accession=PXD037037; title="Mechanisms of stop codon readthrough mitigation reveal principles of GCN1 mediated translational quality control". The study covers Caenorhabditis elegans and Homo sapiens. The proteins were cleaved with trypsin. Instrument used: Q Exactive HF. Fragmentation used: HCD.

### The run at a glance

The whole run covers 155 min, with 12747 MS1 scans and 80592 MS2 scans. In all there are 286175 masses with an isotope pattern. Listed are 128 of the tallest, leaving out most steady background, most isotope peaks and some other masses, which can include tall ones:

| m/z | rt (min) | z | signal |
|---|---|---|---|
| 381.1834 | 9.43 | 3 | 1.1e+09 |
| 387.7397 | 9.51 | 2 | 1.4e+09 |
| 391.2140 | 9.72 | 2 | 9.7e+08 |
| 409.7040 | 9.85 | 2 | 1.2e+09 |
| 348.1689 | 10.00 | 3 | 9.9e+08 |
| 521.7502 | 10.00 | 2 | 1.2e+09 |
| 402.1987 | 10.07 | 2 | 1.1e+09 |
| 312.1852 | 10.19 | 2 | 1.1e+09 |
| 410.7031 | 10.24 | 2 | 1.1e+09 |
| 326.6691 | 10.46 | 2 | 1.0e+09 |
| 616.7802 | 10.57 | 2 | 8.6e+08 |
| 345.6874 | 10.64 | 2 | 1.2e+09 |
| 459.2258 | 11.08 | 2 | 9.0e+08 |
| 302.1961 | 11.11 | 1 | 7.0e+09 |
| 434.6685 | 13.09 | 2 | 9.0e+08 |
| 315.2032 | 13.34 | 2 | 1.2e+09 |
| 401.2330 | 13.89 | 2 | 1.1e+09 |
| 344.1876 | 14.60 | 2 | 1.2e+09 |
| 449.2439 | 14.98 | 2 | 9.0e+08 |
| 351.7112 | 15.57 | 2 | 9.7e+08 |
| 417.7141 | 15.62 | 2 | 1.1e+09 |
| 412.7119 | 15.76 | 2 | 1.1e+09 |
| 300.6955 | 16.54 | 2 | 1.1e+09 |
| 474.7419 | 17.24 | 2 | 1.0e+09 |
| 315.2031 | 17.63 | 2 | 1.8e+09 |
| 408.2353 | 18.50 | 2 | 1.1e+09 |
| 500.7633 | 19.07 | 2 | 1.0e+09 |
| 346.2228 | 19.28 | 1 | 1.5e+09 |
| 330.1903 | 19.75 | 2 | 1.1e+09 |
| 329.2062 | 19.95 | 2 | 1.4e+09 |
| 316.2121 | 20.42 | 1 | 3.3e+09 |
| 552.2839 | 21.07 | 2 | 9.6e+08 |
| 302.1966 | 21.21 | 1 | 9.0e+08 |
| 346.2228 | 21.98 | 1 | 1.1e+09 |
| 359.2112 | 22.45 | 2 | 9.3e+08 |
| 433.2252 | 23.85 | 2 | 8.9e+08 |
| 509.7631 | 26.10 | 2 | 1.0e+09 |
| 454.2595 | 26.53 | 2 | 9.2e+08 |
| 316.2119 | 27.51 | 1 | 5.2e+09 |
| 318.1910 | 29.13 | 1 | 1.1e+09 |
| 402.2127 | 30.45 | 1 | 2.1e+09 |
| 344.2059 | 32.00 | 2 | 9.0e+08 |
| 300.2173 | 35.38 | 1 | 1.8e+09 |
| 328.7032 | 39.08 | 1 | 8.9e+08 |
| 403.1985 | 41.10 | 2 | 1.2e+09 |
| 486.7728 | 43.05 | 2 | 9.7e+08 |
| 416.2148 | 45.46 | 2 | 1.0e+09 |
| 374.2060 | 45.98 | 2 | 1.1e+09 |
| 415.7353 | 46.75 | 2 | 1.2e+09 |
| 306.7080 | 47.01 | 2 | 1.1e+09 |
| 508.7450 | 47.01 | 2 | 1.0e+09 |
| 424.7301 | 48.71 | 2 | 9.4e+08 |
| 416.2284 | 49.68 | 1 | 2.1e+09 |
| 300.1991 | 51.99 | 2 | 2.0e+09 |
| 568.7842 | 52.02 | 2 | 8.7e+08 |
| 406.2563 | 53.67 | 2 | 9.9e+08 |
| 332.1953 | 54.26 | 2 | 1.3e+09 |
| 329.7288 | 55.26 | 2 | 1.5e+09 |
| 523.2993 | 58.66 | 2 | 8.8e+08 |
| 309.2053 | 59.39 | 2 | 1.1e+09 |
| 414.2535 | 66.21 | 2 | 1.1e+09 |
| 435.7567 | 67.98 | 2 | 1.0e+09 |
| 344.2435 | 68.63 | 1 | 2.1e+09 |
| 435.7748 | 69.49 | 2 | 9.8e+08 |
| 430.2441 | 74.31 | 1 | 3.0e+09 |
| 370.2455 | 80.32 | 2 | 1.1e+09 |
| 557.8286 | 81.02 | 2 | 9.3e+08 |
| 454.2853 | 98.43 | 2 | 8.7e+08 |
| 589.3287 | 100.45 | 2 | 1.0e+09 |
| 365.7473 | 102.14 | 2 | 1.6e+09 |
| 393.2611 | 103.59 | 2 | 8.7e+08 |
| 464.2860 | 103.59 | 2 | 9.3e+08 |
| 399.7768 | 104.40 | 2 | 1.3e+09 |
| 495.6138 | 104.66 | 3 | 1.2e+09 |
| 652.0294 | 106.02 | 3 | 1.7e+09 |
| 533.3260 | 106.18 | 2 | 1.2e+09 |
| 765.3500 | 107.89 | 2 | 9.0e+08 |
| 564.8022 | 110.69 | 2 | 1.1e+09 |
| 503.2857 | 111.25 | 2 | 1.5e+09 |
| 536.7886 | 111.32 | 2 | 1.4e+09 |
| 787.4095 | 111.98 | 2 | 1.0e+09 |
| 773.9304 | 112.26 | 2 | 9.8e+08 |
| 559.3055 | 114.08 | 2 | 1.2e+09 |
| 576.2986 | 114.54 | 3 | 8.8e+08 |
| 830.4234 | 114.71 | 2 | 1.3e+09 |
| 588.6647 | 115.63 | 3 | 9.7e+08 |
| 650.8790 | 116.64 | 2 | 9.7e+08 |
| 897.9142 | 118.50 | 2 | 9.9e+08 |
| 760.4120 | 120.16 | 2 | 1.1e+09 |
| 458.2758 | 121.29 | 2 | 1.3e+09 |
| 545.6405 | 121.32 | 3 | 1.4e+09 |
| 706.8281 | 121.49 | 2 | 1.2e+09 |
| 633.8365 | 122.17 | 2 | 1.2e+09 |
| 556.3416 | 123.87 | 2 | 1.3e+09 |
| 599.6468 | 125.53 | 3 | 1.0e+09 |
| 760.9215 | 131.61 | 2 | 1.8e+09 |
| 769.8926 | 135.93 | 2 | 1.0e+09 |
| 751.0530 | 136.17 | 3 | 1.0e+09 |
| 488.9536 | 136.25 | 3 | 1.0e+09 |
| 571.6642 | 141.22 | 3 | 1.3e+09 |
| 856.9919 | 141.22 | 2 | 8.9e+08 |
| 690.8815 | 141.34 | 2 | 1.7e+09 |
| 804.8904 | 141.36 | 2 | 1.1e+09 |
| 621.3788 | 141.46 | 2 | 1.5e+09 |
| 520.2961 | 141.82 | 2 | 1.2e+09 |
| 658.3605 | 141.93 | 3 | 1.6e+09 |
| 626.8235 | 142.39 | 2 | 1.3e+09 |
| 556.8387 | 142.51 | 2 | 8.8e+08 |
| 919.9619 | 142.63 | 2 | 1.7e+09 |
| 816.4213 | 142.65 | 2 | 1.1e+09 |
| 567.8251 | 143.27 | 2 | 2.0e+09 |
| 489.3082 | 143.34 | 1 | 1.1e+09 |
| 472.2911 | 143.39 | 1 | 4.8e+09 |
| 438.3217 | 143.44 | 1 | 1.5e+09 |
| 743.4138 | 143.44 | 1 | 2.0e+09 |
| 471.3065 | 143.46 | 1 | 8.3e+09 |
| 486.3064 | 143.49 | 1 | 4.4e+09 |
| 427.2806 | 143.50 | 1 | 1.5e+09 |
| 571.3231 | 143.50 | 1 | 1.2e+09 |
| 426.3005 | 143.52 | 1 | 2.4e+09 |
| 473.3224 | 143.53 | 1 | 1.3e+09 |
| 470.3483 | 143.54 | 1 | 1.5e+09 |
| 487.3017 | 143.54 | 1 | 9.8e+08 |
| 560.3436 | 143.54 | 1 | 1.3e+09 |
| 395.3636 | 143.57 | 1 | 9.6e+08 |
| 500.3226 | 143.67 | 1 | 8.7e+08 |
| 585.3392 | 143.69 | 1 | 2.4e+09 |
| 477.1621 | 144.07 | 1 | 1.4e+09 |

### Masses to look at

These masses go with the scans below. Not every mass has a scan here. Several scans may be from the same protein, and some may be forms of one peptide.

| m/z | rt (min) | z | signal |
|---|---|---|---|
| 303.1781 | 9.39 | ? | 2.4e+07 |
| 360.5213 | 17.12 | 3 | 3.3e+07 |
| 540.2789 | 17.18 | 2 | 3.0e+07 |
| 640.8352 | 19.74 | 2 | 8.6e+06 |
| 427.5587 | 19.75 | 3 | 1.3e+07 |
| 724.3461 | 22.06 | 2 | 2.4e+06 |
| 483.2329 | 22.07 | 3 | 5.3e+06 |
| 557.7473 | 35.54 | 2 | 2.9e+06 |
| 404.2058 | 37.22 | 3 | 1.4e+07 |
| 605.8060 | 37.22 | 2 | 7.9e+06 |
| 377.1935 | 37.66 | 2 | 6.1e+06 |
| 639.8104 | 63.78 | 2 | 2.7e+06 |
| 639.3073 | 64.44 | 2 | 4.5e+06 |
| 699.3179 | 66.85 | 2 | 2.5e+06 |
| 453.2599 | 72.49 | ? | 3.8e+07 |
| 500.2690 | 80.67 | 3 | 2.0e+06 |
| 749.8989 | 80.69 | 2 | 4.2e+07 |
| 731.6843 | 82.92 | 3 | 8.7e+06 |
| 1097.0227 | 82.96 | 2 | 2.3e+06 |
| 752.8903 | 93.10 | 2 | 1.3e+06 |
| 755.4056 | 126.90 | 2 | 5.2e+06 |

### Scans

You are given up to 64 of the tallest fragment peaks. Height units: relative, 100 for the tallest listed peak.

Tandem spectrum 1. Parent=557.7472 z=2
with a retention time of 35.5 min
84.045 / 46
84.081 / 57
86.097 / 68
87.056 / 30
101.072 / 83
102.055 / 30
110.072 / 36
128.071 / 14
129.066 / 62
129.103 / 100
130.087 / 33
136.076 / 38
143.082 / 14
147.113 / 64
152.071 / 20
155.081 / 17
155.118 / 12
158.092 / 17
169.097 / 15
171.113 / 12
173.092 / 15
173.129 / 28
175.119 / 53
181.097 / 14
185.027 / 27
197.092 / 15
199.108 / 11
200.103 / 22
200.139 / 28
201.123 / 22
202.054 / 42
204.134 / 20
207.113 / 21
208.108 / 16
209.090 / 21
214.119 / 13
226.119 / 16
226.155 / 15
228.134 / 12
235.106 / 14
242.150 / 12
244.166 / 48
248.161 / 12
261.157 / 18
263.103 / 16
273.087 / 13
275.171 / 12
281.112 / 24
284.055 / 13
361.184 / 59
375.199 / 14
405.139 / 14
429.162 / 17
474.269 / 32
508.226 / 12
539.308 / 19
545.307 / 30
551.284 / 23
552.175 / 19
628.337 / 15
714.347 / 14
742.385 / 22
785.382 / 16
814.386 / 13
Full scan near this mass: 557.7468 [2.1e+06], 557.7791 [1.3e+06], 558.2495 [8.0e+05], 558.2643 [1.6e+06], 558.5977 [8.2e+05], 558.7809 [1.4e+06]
Assignments: no ion series assigned
Proposed sequence: unassigned

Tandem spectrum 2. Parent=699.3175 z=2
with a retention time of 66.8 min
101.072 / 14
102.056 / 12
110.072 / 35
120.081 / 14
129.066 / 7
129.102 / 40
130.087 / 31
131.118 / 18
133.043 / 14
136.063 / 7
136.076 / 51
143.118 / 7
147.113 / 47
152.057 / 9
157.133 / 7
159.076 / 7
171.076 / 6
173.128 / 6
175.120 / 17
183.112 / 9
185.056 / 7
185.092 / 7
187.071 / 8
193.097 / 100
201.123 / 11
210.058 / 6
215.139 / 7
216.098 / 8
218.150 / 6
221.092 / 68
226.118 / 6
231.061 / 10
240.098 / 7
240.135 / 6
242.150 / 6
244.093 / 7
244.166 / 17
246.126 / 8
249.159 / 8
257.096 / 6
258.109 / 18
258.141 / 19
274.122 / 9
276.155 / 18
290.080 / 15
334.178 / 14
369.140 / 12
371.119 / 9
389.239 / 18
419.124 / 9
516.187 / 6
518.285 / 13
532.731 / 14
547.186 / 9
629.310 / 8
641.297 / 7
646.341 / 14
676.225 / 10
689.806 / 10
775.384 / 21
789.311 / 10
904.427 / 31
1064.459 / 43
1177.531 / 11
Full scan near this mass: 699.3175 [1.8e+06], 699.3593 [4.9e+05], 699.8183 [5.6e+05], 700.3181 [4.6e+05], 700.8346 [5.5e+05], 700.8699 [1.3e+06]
Assignments: 147.113 (y1 +K) | 276.155 (y2 +E) | 389.239 (y3 +I) | 518.285 (y4 +E) | 646.341 (y5 +Q) | 775.384 (y6 +E) | 904.427 (y7 +E) | 1064.459 (y8 +C(cam)) | 532.731 (y8(2+)) | 1177.531 (y9 +L) | 221.092 (b2 +GY) | 334.178 (b3 +L) | 129.102 (y1-H2O) | 130.087 (y1-NH3) | 629.310 (y5-NH3) | 193.097 (a2) | 240.098 (internal EQ-H2O) | 246.126 (internal LC(cam)-CO) | 258.109 (internal EQ) | 274.122 (internal LC(cam)) | 290.080 (internal C(cam)E) | 419.124 (internal C(cam)EE) | 547.186 (internal C(cam)EEQ) | 101.072 (immonium Q) | 102.056 (immonium E) | 133.043 (immonium C(cam)) | 136.076 (immonium Y)
Proposed sequence: GYLC(cam)EEQEIEK
Confidence in the match: 0.99

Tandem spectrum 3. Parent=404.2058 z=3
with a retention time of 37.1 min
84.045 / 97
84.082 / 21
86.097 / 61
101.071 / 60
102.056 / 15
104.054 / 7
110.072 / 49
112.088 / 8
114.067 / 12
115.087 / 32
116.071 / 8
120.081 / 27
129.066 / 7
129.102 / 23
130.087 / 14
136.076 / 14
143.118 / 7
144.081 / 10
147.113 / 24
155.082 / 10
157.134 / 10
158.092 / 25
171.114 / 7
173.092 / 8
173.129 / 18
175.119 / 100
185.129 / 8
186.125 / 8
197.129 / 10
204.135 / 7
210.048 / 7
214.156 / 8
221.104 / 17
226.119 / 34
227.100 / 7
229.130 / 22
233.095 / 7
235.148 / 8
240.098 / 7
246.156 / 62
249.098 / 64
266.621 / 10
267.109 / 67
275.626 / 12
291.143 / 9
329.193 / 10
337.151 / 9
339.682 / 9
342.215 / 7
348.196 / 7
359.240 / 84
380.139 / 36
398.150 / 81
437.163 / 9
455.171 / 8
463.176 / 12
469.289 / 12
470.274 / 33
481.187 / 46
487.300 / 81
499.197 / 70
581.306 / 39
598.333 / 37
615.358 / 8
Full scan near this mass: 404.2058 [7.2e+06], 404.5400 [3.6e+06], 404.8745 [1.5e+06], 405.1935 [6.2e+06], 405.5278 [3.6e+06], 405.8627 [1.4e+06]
Assignments: 175.119 (y1 +R) | 246.156 (y2 +A) | 359.240 (y3 +L) | 487.300 (y4 +Q) | 615.358 (y5 +Q) | 267.109 (b2 +EH) | 398.150 (b3 +M) | 499.197 (b4 +T) | 158.092 (y1-NH3) | 229.130 (y2-NH3) | 342.215 (y3-NH3) | 469.289 (y4-H2O) | 470.274 (y4-NH3) | 598.333 (y5-NH3) | 348.196 (y6-NH3(2+)) | 249.098 (b2-H2O) | 380.139 (b3-H2O) | 481.187 (b4-H2O) | 102.056 (a1) | 157.134 (internal LA-CO) | 185.129 (internal LA) | 226.119 (internal PQ) | 233.095 (internal MT) | 84.045 (immonium E-H2O) | 86.097 (immonium L/I) | 101.071 (immonium Q) | 104.054 (immonium M) | 110.072 (immonium H) | 112.088 (immonium R-NH3)
Proposed sequence: EHMTPQQLAR
Confidence in the match: 0.99

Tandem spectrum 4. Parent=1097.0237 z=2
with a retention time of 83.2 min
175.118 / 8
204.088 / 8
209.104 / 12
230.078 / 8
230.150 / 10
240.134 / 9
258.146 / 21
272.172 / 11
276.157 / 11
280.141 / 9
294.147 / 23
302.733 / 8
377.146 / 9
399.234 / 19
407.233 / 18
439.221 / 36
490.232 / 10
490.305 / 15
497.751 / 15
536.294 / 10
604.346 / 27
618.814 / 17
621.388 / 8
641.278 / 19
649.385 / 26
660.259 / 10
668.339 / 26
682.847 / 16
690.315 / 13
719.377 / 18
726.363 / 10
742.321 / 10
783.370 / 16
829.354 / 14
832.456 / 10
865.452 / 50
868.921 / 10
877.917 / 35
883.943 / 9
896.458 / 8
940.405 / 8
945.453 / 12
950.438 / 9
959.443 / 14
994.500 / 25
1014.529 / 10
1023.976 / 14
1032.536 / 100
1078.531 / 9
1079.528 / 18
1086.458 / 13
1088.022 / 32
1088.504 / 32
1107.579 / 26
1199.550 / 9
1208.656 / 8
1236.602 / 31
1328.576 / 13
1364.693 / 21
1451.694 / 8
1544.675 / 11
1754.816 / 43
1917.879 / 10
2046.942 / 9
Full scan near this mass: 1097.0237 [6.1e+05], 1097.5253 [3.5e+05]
Assignments: 276.157 (y2 +EK) | 439.221 (y3 +Y) | 641.278 (y5 +SD) | 742.321 (y6 +T) | 829.354 (y7 +S) | 1086.458 (y9 +EQ) | 1199.550 (y10 +I) | 1328.576 (y11 +E) | 1544.675 (y13 +TD) | 399.234 (b3 +RIE) | 536.294 (b4 +H) | 649.385 (b5 +I) | 865.452 (b7 +TD) | 994.500 (b8 +E) | 1107.579 (b9 +I) | 1236.602 (b10 +E) | 618.814 (b10(2+)) | 1364.693 (b11 +Q) | 682.847 (b11(2+)) | 1451.694 (b12 +S) | 726.363 (b12(2+)) | 1754.816 (b15 +TSD) | 877.917 (b15(2+)) | 1917.879 (b16 +Y) | 959.443 (b16(2+)) | 2046.942 (b17 +E) | 1023.976 (b17(2+)) | 258.146 (y2-H2O) | 940.405 (y8-NH3) | 868.921 (b15-H2O(2+)) | 950.438 (b16-H2O(2+)) | 1088.022 (precursor-H2O(2+)) | 1088.504 (precursor-NH3(2+))
Proposed sequence: RIEHITDEIEQSTSDYEK
Confidence in the match: 0.99

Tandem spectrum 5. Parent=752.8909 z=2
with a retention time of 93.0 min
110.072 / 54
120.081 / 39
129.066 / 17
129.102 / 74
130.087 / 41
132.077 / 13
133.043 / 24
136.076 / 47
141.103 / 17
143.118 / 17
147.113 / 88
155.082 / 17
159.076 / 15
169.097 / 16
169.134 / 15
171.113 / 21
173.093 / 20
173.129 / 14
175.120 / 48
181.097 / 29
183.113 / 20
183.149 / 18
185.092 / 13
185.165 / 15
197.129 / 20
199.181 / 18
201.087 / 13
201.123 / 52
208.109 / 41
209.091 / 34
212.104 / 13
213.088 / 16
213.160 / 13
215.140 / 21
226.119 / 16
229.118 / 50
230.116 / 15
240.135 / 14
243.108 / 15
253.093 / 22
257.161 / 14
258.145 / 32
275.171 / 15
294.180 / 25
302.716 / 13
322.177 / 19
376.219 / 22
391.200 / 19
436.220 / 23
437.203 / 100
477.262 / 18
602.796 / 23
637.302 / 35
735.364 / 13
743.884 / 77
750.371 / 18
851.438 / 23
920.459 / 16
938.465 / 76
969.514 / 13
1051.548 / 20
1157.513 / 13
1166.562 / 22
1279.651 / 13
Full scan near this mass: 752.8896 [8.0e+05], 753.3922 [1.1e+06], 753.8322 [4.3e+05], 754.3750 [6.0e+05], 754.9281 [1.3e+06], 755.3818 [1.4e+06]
Assignments: 147.113 (y1 +K) | 275.171 (y2 +Q) | 376.219 (y3 +T) | 477.262 (y4 +T) | 637.302 (y5 +C(cam)) | 750.371 (y6 +L) | 851.438 (y7 +T) | 938.465 (y8 +S) | 1051.548 (y9 +I) | 1166.562 (y10 +D) | 1279.651 (y11 +I) | 226.119 (b2 +QP) | 129.102 (y1-H2O) | 130.087 (y1-NH3) | 257.161 (y2-H2O) | 258.145 (y2-NH3) | 920.459 (y8-H2O) | 208.109 (b2-H2O) | 209.091 (b2-NH3) | 322.177 (b3-NH3) | 436.220 (b4-H2O) | 437.203 (b4-NH3) | 743.884 (precursor-H2O(2+)) | 173.129 (internal IS-CO) | 183.113 (internal IS-H2O) | 197.129 (internal TL-H2O) | 201.123 (internal IS) | 212.104 (internal TQ-H2O) | 215.140 (internal TL) | 229.118 (internal ID) | 230.116 (internal TQ) | 133.043 (immonium C(cam))
Proposed sequence: QPIDISTLC(cam)TTQK
Confidence in the match: 0.99

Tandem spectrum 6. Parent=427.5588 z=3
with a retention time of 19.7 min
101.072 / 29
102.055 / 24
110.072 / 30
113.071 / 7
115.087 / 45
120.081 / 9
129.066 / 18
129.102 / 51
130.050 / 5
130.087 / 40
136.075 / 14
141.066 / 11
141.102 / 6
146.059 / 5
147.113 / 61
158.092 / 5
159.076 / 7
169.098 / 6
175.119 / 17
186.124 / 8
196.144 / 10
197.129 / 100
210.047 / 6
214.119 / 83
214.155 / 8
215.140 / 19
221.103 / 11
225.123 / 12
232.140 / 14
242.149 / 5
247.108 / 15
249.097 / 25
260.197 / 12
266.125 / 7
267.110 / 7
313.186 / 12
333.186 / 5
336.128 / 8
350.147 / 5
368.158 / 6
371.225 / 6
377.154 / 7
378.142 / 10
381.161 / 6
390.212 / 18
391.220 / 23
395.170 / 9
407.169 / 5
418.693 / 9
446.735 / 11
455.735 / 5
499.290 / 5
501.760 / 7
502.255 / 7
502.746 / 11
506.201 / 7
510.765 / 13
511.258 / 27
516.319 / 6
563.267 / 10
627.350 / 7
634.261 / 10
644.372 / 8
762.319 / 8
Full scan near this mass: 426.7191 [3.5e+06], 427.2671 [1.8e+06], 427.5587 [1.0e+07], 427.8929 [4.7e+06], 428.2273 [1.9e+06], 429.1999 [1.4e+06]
Assignments: 147.113 (y1 +K) | 260.197 (y2 +L) | 516.319 (y4 +QQ) | 644.372 (y5 +Q) | 391.220 (y6(2+) +H) | 129.102 (y1-H2O) | 130.087 (y1-NH3) | 371.225 (y3-NH3) | 499.290 (y4-NH3) | 627.350 (y5-NH3) | 446.735 (y7-H2O(2+)) | 510.765 (y8-H2O(2+)) | 511.258 (y8-NH3(2+)) | 225.123 (b2-H2O) | 102.055 (a1) | 215.140 (a2) | 377.154 (internal QEH-H2O) | 395.170 (internal QEH) | 101.072 (immonium Q) | 110.072 (immonium H)
Proposed sequence: ELQEHQQQLK
Confidence in the match: 0.99

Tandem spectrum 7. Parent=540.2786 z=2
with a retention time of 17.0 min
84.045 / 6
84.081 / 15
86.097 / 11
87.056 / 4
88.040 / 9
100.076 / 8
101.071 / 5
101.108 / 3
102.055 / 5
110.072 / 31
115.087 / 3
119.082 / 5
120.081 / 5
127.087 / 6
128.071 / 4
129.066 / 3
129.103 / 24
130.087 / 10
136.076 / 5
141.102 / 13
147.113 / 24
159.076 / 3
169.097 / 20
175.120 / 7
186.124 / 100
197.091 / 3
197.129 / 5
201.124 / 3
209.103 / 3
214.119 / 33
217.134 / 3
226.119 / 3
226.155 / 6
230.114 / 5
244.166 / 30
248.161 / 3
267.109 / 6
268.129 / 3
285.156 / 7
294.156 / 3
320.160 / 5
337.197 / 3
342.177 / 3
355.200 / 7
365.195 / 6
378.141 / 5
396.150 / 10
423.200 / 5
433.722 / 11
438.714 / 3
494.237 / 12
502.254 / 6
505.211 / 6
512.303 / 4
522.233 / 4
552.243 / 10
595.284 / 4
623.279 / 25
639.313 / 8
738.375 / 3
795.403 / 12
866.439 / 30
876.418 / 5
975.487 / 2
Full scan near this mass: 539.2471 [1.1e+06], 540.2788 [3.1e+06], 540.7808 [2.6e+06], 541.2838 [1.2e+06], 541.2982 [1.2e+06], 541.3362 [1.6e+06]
Assignments: 147.113 (y1 +K) | 244.166 (y2 +P) | 502.254 (y4 +EE) | 639.313 (y5 +H) | 320.160 (y5(2+)) | 738.375 (y6 +V) | 795.403 (y7 +G) | 866.439 (y8 +A) | 433.722 (y8(2+)) | 214.119 (b2 +NV) | 285.156 (b3 +A) | 342.177 (b4 +G) | 129.103 (y1-H2O) | 130.087 (y1-NH3) | 226.155 (y2-H2O) | 355.200 (y3-H2O) | 197.091 (b2-NH3) | 268.129 (b3-NH3) | 87.056 (a1) | 186.124 (a2) | 101.071 (internal AG-CO) | 129.066 (internal AG) | 267.109 (internal HE) | 294.156 (internal GVH) | 365.195 (internal AGVH) | 378.141 (internal HEE-H2O) | 396.150 (internal HEE) | 423.200 (internal GVHE) | 84.045 (immonium E-H2O) | 84.081 (immonium K-NH3) | 101.108 (immonium K) | 102.055 (immonium E) | 110.072 (immonium H)
Proposed sequence: NVAGVHEEPK
Confidence in the match: 0.99

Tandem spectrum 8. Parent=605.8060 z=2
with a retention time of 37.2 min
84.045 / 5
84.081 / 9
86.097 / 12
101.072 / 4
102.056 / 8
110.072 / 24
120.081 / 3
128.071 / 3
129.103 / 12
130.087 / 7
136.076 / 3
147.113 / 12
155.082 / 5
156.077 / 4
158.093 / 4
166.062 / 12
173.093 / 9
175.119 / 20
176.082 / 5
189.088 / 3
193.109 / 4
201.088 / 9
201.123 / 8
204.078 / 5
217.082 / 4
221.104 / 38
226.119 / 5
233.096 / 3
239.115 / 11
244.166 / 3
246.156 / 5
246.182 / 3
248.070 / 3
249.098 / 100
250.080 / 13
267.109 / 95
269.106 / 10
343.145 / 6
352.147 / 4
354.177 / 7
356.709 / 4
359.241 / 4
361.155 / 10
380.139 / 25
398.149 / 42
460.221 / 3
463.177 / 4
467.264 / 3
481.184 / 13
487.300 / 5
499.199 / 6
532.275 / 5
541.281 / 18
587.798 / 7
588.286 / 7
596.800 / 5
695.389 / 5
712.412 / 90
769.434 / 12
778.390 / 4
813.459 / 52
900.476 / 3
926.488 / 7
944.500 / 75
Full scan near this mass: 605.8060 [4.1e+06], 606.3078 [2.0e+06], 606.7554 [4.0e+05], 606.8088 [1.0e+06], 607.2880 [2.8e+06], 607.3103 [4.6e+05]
The same neutral mass as scan 3, at another charge and at about the same time. The peaks in common include that scan's b2, b3, b4, y1, y2, y3 and y4.
Assignments: 175.119 (y1 +R) | 246.156 (y2 +A) | 359.241 (y3 +L) | 487.300 (y4 +Q) | 712.412 (y6 +PQ) | 356.709 (y6(2+)) | 813.459 (y7 +T) | 944.500 (y8 +M) | 541.281 (y9(2+) +H) | 267.109 (b2 +EH) | 398.149 (b3 +M) | 499.199 (b4 +T) | 158.093 (y1-NH3) | 695.389 (y6-NH3) | 926.488 (y8-H2O) | 532.275 (y9-H2O(2+)) | 249.098 (b2-H2O) | 380.139 (b3-H2O) | 481.184 (b4-H2O) | 102.056 (a1) | 239.115 (a2) | 596.800 (precursor-H2O(2+)) | 226.119 (internal PQ) | 233.096 (internal MT) | 269.106 (internal HM) | 354.177 (internal PQQ) | 467.264 (internal PQQL) | 84.045 (immonium E-H2O) | 86.097 (immonium L/I) | 101.072 (immonium Q) | 110.072 (immonium H)
Proposed sequence: EHMTPQQLAR
Confidence in the match: 0.99

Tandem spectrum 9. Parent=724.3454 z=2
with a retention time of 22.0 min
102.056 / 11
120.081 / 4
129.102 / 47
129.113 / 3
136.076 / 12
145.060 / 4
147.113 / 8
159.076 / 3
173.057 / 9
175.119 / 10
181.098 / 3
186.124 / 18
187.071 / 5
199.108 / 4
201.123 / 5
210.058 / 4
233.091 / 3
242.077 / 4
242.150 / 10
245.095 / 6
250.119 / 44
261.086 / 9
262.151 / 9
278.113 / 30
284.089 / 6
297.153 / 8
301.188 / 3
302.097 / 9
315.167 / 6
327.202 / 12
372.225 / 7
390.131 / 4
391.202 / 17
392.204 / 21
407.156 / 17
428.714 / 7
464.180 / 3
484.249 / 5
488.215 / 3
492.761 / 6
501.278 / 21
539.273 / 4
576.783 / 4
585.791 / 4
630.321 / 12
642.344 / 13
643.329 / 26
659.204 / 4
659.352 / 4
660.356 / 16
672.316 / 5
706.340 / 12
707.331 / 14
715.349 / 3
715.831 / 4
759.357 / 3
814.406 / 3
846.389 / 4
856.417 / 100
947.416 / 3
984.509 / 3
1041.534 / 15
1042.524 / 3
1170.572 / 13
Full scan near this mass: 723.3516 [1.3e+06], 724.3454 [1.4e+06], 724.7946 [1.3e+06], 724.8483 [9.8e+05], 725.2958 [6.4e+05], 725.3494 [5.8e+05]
Assignments: 175.119 (y1 +R) | 501.278 (y4 +PTQ) | 630.321 (y5 +E) | 759.357 (y6 +E) | 856.417 (y7 +P) | 428.714 (y7(2+)) | 984.509 (y8 +K) | 492.761 (y8(2+)) | 1041.534 (y9 +G) | 1170.572 (y10 +E) | 585.791 (y10(2+)) | 278.113 (b2 +NY) | 407.156 (b3 +E) | 464.180 (b4 +G) | 947.416 (b8) | 484.249 (y4-NH3) | 576.783 (y10-H2O(2+)) | 261.086 (b2-NH3) | 390.131 (b3-NH3) | 250.119 (a2) | 715.831 (precursor-NH3(2+)) | 159.076 (internal EG-CO) | 181.098 (internal PT-H2O) | 186.124 (internal GK) | 187.071 (internal EG) | 199.108 (internal PT) | 297.153 (internal EGK-H2O) | 315.167 (internal EGK) | 102.056 (immonium E) | 129.113 (immonium R) | 136.076 (immonium Y)
Proposed sequence: NYEGKPEEPTQR
Confidence in the match: 0.99

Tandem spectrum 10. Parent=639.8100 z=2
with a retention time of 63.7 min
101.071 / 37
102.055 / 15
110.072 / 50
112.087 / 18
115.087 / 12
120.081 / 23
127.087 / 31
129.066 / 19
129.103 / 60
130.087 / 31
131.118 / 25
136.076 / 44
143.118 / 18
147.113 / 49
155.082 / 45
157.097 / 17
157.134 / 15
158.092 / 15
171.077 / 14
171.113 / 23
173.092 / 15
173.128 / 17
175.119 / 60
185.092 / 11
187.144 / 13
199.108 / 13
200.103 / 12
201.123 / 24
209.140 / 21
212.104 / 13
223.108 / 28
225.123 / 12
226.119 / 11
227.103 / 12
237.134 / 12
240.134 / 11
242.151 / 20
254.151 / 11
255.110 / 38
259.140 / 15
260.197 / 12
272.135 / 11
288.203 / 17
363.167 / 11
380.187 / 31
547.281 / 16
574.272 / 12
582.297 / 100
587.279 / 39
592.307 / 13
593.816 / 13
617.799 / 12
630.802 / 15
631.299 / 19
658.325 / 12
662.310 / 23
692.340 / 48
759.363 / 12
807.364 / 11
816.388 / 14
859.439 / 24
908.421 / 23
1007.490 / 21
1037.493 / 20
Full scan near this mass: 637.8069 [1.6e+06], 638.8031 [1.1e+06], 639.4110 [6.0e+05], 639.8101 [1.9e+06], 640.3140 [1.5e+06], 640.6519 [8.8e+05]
Assignments: no ion series assigned
Proposed sequence: no confident match

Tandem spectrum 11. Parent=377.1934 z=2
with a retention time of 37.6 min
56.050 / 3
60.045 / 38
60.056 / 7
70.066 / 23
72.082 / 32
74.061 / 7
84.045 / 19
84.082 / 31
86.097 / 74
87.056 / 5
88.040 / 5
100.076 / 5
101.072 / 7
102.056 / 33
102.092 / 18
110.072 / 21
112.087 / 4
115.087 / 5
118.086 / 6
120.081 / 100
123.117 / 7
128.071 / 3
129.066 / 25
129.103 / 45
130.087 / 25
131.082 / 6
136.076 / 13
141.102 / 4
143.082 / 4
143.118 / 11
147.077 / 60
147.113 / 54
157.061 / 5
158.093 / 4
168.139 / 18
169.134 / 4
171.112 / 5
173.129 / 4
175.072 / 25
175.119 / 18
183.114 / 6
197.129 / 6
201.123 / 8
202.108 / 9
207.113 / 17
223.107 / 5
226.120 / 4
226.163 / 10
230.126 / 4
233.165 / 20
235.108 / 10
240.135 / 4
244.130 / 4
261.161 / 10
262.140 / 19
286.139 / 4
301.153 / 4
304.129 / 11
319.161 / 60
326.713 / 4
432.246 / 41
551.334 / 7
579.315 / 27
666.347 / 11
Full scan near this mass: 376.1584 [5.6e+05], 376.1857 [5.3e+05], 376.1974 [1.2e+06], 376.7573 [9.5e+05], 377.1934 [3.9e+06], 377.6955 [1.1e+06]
Assignments: 147.113 (y1 +K) | 262.140 (y2 +D) | 319.161 (y3 +G) | 432.246 (y4 +L) | 579.315 (y5 +F) | 666.347 (y6 +S) | 175.072 (b2 +SS) | 129.103 (y1-H2O) | 130.087 (y1-NH3) | 244.130 (y2-H2O) | 301.153 (y3-H2O) | 157.061 (b2-H2O) | 304.129 (b3-H2O) | 60.045 (a1) | 147.077 (a2) | 143.118 (internal LG-CO) | 171.112 (internal LG) | 207.113 (internal SF-CO) | 233.165 (internal FL-CO) | 235.108 (internal SF) | 261.161 (internal FL) | 286.139 (internal LGD) | 84.082 (immonium K-NH3) | 86.097 (immonium L/I) | 88.040 (immonium D) | 120.081 (immonium F)
Proposed sequence: SSFLGDK
Confidence in the match: 0.99

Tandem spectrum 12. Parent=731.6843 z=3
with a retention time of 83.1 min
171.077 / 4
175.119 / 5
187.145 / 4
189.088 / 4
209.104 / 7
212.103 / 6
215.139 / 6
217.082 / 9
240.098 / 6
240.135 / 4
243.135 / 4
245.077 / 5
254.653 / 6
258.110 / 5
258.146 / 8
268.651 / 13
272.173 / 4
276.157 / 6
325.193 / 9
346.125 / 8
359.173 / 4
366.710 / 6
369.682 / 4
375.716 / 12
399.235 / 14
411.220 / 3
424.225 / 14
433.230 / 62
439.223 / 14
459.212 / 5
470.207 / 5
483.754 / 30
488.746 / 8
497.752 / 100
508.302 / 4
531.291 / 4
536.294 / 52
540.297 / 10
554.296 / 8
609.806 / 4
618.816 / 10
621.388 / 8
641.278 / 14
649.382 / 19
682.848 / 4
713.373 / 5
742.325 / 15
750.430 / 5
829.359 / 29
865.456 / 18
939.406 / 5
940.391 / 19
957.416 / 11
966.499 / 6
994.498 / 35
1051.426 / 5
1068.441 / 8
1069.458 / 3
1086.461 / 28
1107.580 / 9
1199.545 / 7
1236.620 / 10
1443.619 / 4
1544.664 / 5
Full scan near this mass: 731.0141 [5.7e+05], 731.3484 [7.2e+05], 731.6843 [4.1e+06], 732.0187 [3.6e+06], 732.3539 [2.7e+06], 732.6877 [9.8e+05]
Same neutral mass as scan 4, at another charge and at about the same time. Recurring here: scan 4's y2, y3, y5, y6, y7, y9, y10 and y13.
Assignments: 276.157 (y2 +EK) | 439.223 (y3 +Y) | 641.278 (y5 +SD) | 742.325 (y6 +T) | 829.359 (y7 +S) | 957.416 (y8 +Q) | 1086.461 (y9 +E) | 1199.545 (y10 +I) | 1443.619 (y12 +DE) | 1544.664 (y13 +T) | 399.235 (b3 +RIE) | 536.294 (b4 +H) | 268.651 (b4(2+)) | 649.382 (b5 +I) | 325.193 (b5(2+)) | 750.430 (b6 +T) | 375.716 (b6(2+)) | 865.456 (b7 +D) | 433.230 (b7(2+)) | 994.498 (b8 +E) | 497.752 (b8(2+)) | 1107.580 (b9 +I) | 554.296 (b9(2+)) | 1236.620 (b10 +E) | 618.816 (b10(2+)) | 682.848 (b11(2+) +Q) | 258.146 (y2-H2O) | 939.406 (y8-H2O) | 940.391 (y8-NH3) | 470.207 (y8-H2O(2+)) | 1068.441 (y9-H2O) | 366.710 (b6-H2O(2+)) | 424.225 (b7-H2O(2+)) | 488.746 (b8-H2O(2+)) | 609.806 (b10-H2O(2+)) | 508.302 (a4) | 621.388 (a5) | 966.499 (a8) | 171.077 (internal ST-H2O) | 187.145 (internal IT-CO) | 189.088 (internal ST) | 215.139 (internal IT) | 217.082 (internal TD) | 240.098 (internal EQ-H2O) | 243.135 (internal IE) | 245.077 (internal DE) | 258.110 (internal EQ) | 346.125 (internal TDE) | 459.212 (internal ITDE)
Proposed sequence: RIEHITDEIEQSTSDYEK
Confidence in the match: 0.99

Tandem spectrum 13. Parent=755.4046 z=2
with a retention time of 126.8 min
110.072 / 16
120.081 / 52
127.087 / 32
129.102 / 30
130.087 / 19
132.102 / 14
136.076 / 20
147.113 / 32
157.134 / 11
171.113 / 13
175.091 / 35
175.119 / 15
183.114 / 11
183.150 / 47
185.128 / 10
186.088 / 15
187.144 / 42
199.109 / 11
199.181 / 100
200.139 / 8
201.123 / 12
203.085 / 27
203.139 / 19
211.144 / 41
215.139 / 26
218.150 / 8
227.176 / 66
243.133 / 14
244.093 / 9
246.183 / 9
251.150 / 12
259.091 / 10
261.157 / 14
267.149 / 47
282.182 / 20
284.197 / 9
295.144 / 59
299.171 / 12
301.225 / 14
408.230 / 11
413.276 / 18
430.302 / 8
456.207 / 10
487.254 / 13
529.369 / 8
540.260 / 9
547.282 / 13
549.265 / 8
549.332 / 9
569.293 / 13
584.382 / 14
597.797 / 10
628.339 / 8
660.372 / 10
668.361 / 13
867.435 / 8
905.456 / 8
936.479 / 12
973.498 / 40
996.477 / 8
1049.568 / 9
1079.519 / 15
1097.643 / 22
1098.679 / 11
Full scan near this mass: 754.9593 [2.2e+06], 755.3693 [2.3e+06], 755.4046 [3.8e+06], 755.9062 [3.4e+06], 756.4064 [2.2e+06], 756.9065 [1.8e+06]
Assignments: 132.102 (y1 +L) | 203.139 (y2 +A) | 413.276 (y4 +PL) | 227.176 (b2 +LL) | 867.435 (b7) | 996.477 (b8 +E) | 549.265 (b9(2+) +T) | 597.797 (b10(2+) +P) | 185.128 (y2-H2O) | 569.293 (y10-NH3(2+)) | 1079.519 (b9-H2O) | 540.260 (b9-H2O(2+)) | 199.181 (a2) | 282.182 (internal PLA) | 456.207 (internal QETP) | 110.072 (immonium H)
Proposed sequence: LLEVHM(ox)QETPLAL
Confidence in the match: 0.99
Likely co-fragmented peptide: FFLEPTDLGGGAASK/2 at m/z 755.39, with 147.113 (y1) | 295.144 (b2) | 408.230 (b3) | 547.282 (y7) | 660.372 (y8) | 973.498 (y11)

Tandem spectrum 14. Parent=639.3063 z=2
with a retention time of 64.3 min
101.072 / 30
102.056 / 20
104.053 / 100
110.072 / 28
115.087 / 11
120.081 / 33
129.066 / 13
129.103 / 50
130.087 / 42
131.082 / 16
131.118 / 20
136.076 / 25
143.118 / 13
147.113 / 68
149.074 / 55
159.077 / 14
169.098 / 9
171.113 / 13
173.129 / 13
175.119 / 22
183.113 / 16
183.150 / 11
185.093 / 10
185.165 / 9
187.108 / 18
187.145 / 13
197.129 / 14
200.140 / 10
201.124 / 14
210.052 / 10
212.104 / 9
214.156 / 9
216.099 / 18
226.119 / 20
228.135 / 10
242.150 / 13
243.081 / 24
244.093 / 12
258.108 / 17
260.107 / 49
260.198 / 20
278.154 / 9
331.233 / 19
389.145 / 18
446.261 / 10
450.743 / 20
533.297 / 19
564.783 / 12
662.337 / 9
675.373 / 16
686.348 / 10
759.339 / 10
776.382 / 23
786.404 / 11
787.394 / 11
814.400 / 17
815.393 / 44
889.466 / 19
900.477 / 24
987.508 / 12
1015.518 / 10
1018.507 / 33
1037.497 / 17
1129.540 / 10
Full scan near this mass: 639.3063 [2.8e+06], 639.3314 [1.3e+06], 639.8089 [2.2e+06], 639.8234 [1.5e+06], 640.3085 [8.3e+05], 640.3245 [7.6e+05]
Assignments: 147.113 (y1 +K) | 260.198 (y2 +L) | 331.233 (y3 +A) | 446.261 (y4 +D) | 533.297 (y5 +S) | 662.337 (y6 +E) | 776.382 (y7 +N) | 889.466 (y8 +L) | 1018.507 (y9 +E) | 260.107 (b2 +MQ) | 389.145 (b3 +E) | 129.103 (y1-H2O) | 130.087 (y1-NH3) | 1129.540 (y10-NH3) | 564.783 (y10-H2O(2+)) | 243.081 (b2-NH3) | 101.072 (immonium Q) | 102.056 (immonium E) | 104.053 (immonium M)
Proposed sequence: MQELNESDALK
Confidence in the match: 0.99

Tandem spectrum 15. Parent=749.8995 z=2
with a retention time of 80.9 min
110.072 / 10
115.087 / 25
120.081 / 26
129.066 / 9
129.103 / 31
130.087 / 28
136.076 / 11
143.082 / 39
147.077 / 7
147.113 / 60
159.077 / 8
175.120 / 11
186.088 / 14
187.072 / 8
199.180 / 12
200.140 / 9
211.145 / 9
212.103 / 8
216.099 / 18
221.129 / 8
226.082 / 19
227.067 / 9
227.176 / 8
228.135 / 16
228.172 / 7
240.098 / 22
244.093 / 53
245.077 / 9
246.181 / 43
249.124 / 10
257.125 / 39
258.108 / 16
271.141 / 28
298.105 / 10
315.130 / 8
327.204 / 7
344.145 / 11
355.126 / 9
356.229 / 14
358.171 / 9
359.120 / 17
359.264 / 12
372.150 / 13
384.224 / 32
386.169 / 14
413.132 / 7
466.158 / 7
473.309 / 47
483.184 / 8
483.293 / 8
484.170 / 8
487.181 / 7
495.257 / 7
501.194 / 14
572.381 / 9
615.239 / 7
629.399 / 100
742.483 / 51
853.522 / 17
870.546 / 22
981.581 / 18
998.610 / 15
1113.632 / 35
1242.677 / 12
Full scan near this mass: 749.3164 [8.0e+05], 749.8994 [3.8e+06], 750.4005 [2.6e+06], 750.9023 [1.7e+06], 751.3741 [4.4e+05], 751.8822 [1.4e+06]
Assignments: 147.113 (y1 +K) | 246.181 (y2 +V) | 359.264 (y3 +I) | 473.309 (y4 +N) | 572.381 (y5 +V) | 629.399 (y6 +G) | 742.483 (y7 +I) | 870.546 (y8 +Q) | 998.610 (y9 +Q) | 1113.632 (y10 +D) | 1242.677 (y11 +E) | 143.082 (b2 +AA) | 257.125 (b3 +N) | 386.169 (b4 +E) | 501.194 (b5 +D) | 129.103 (y1-H2O) | 130.087 (y1-NH3) | 228.172 (y2-H2O) | 853.522 (y8-NH3) | 981.581 (y9-NH3) | 240.098 (b3-NH3) | 483.184 (b5-H2O) | 484.170 (b5-NH3) | 115.087 (a2) | 358.171 (a4) | 186.088 (internal AN) | 200.140 (internal NI-CO) | 216.099 (internal NE-CO) | 226.082 (internal NE-H2O) | 227.067 (internal ED-H2O) | 228.135 (internal NI) | 244.093 (internal NE) | 245.077 (internal ED) | 271.141 (internal GVN) | 315.130 (internal ANE) | 327.204 (internal VNI) | 359.120 (internal NED) | 372.150 (internal DQQ) | 384.224 (internal IGVN) | 487.181 (internal NEDQ)
Proposed sequence: AANEDQQIGVNIVK
Confidence in the match: 0.99

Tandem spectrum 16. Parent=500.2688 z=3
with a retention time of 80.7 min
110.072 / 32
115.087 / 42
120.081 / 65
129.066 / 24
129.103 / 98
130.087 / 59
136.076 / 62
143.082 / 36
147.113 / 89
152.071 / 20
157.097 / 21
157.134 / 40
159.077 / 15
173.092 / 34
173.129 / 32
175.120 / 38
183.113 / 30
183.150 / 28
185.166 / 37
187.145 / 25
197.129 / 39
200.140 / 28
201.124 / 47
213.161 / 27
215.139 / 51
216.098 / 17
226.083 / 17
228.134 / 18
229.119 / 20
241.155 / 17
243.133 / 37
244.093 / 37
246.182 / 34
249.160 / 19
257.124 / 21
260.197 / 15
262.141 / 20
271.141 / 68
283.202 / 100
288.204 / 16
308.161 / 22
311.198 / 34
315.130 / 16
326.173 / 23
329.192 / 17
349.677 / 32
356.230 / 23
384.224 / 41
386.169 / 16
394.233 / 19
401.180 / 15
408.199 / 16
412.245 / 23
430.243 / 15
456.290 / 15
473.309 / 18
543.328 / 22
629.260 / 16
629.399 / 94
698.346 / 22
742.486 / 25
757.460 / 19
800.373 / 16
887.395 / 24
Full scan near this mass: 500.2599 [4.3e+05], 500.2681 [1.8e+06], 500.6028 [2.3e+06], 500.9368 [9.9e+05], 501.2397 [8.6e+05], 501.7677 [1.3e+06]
The same neutral mass as scan 15, in a different charge state and at about the same time. The peaks in common include that scan's b2, b3, b4, y1, y2, y4, y6 and y7.
Assignments: 147.113 (y1 +K) | 246.182 (y2 +V) | 473.309 (y4 +NI) | 629.399 (y6 +GV) | 742.486 (y7 +I) | 143.082 (b2 +AA) | 257.124 (b3 +N) | 386.169 (b4 +E) | 629.260 (b6 +DQ) | 129.103 (y1-H2O) | 130.087 (y1-NH3) | 115.087 (a2) | 271.141 (internal GVN) | 315.130 (internal ANE) | 384.224 (internal IGVN)
Proposed sequence: AANEDQQIGVNIVK
Confidence in the match: 0.99

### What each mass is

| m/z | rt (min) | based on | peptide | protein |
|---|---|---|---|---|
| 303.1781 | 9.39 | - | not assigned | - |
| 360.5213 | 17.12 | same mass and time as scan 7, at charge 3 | NVAGVHEEPK | HIG1 domain-containing protein (Q21524) |
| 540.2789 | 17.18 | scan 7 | NVAGVHEEPK | HIG1 domain-containing protein (Q21524) |
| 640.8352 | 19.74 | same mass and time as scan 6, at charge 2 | ELQEHQQQLK | tin-44 |
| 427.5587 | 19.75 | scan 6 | ELQEHQQQLK | tin-44 |
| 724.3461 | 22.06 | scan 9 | NYEGKPEEPTQR | mct-2 |
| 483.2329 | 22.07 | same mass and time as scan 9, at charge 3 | NYEGKPEEPTQR | mct-2 |
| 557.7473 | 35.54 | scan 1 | not assigned | - |
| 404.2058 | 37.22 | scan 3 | EHMTPQQLAR | HIG1 domain-containing protein (Q21524) |
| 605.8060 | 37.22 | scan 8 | EHMTPQQLAR | HIG1 domain-containing protein (Q21524) |
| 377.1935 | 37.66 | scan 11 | SSFLGDK | HIG1 domain-containing protein (Q21524) |
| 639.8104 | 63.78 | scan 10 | not assigned | - |
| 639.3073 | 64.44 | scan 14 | MQELNESDALK | tin-44 |
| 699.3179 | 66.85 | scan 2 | GYLC(cam)EEQEIEK | mrpl-15 |
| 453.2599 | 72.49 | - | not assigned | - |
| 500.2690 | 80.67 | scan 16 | AANEDQQIGVNIVK | hsp-60 |
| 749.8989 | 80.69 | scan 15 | AANEDQQIGVNIVK | hsp-60 |
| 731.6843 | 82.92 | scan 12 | RIEHITDEIEQSTSDYEK | hsp-60 |
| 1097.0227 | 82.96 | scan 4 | RIEHITDEIEQSTSDYEK | hsp-60 |
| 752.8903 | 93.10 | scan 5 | QPIDISTLC(cam)TTQK | mrpl-15 |
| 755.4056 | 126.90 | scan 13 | LLEVHM(ox)QETPLAL | tin-44 |

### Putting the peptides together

- Scans 2 and 5: 2 peptides of Large ribosomal subunit protein uL15m (mrpl-15, Q9BPN6). These scans cover residues 114-126 and 221-231 of its 298 residues.
- Scans 3, 7, 8 and 11: 3 peptides of HIG1 domain-containing protein (CELE_M05D6.5, Q21524). These scans cover residues 10-19, 28-37 and 98-104 of its 143 residues.
- Scans 4, 12, 15 and 16: 2 peptides of Chaperonin homolog Hsp-60, mitochondrial (hsp-60, P50140). These scans cover residues 361-378 and 447-460 of its 568 residues.
- Scans 6, 13 and 14: 3 peptides of Probable mitochondrial import inner membrane translocase subunit tin-44 (tin-44, O02161). These scans cover residues 55-64, 67-77 and 413-425 of its 425 residues.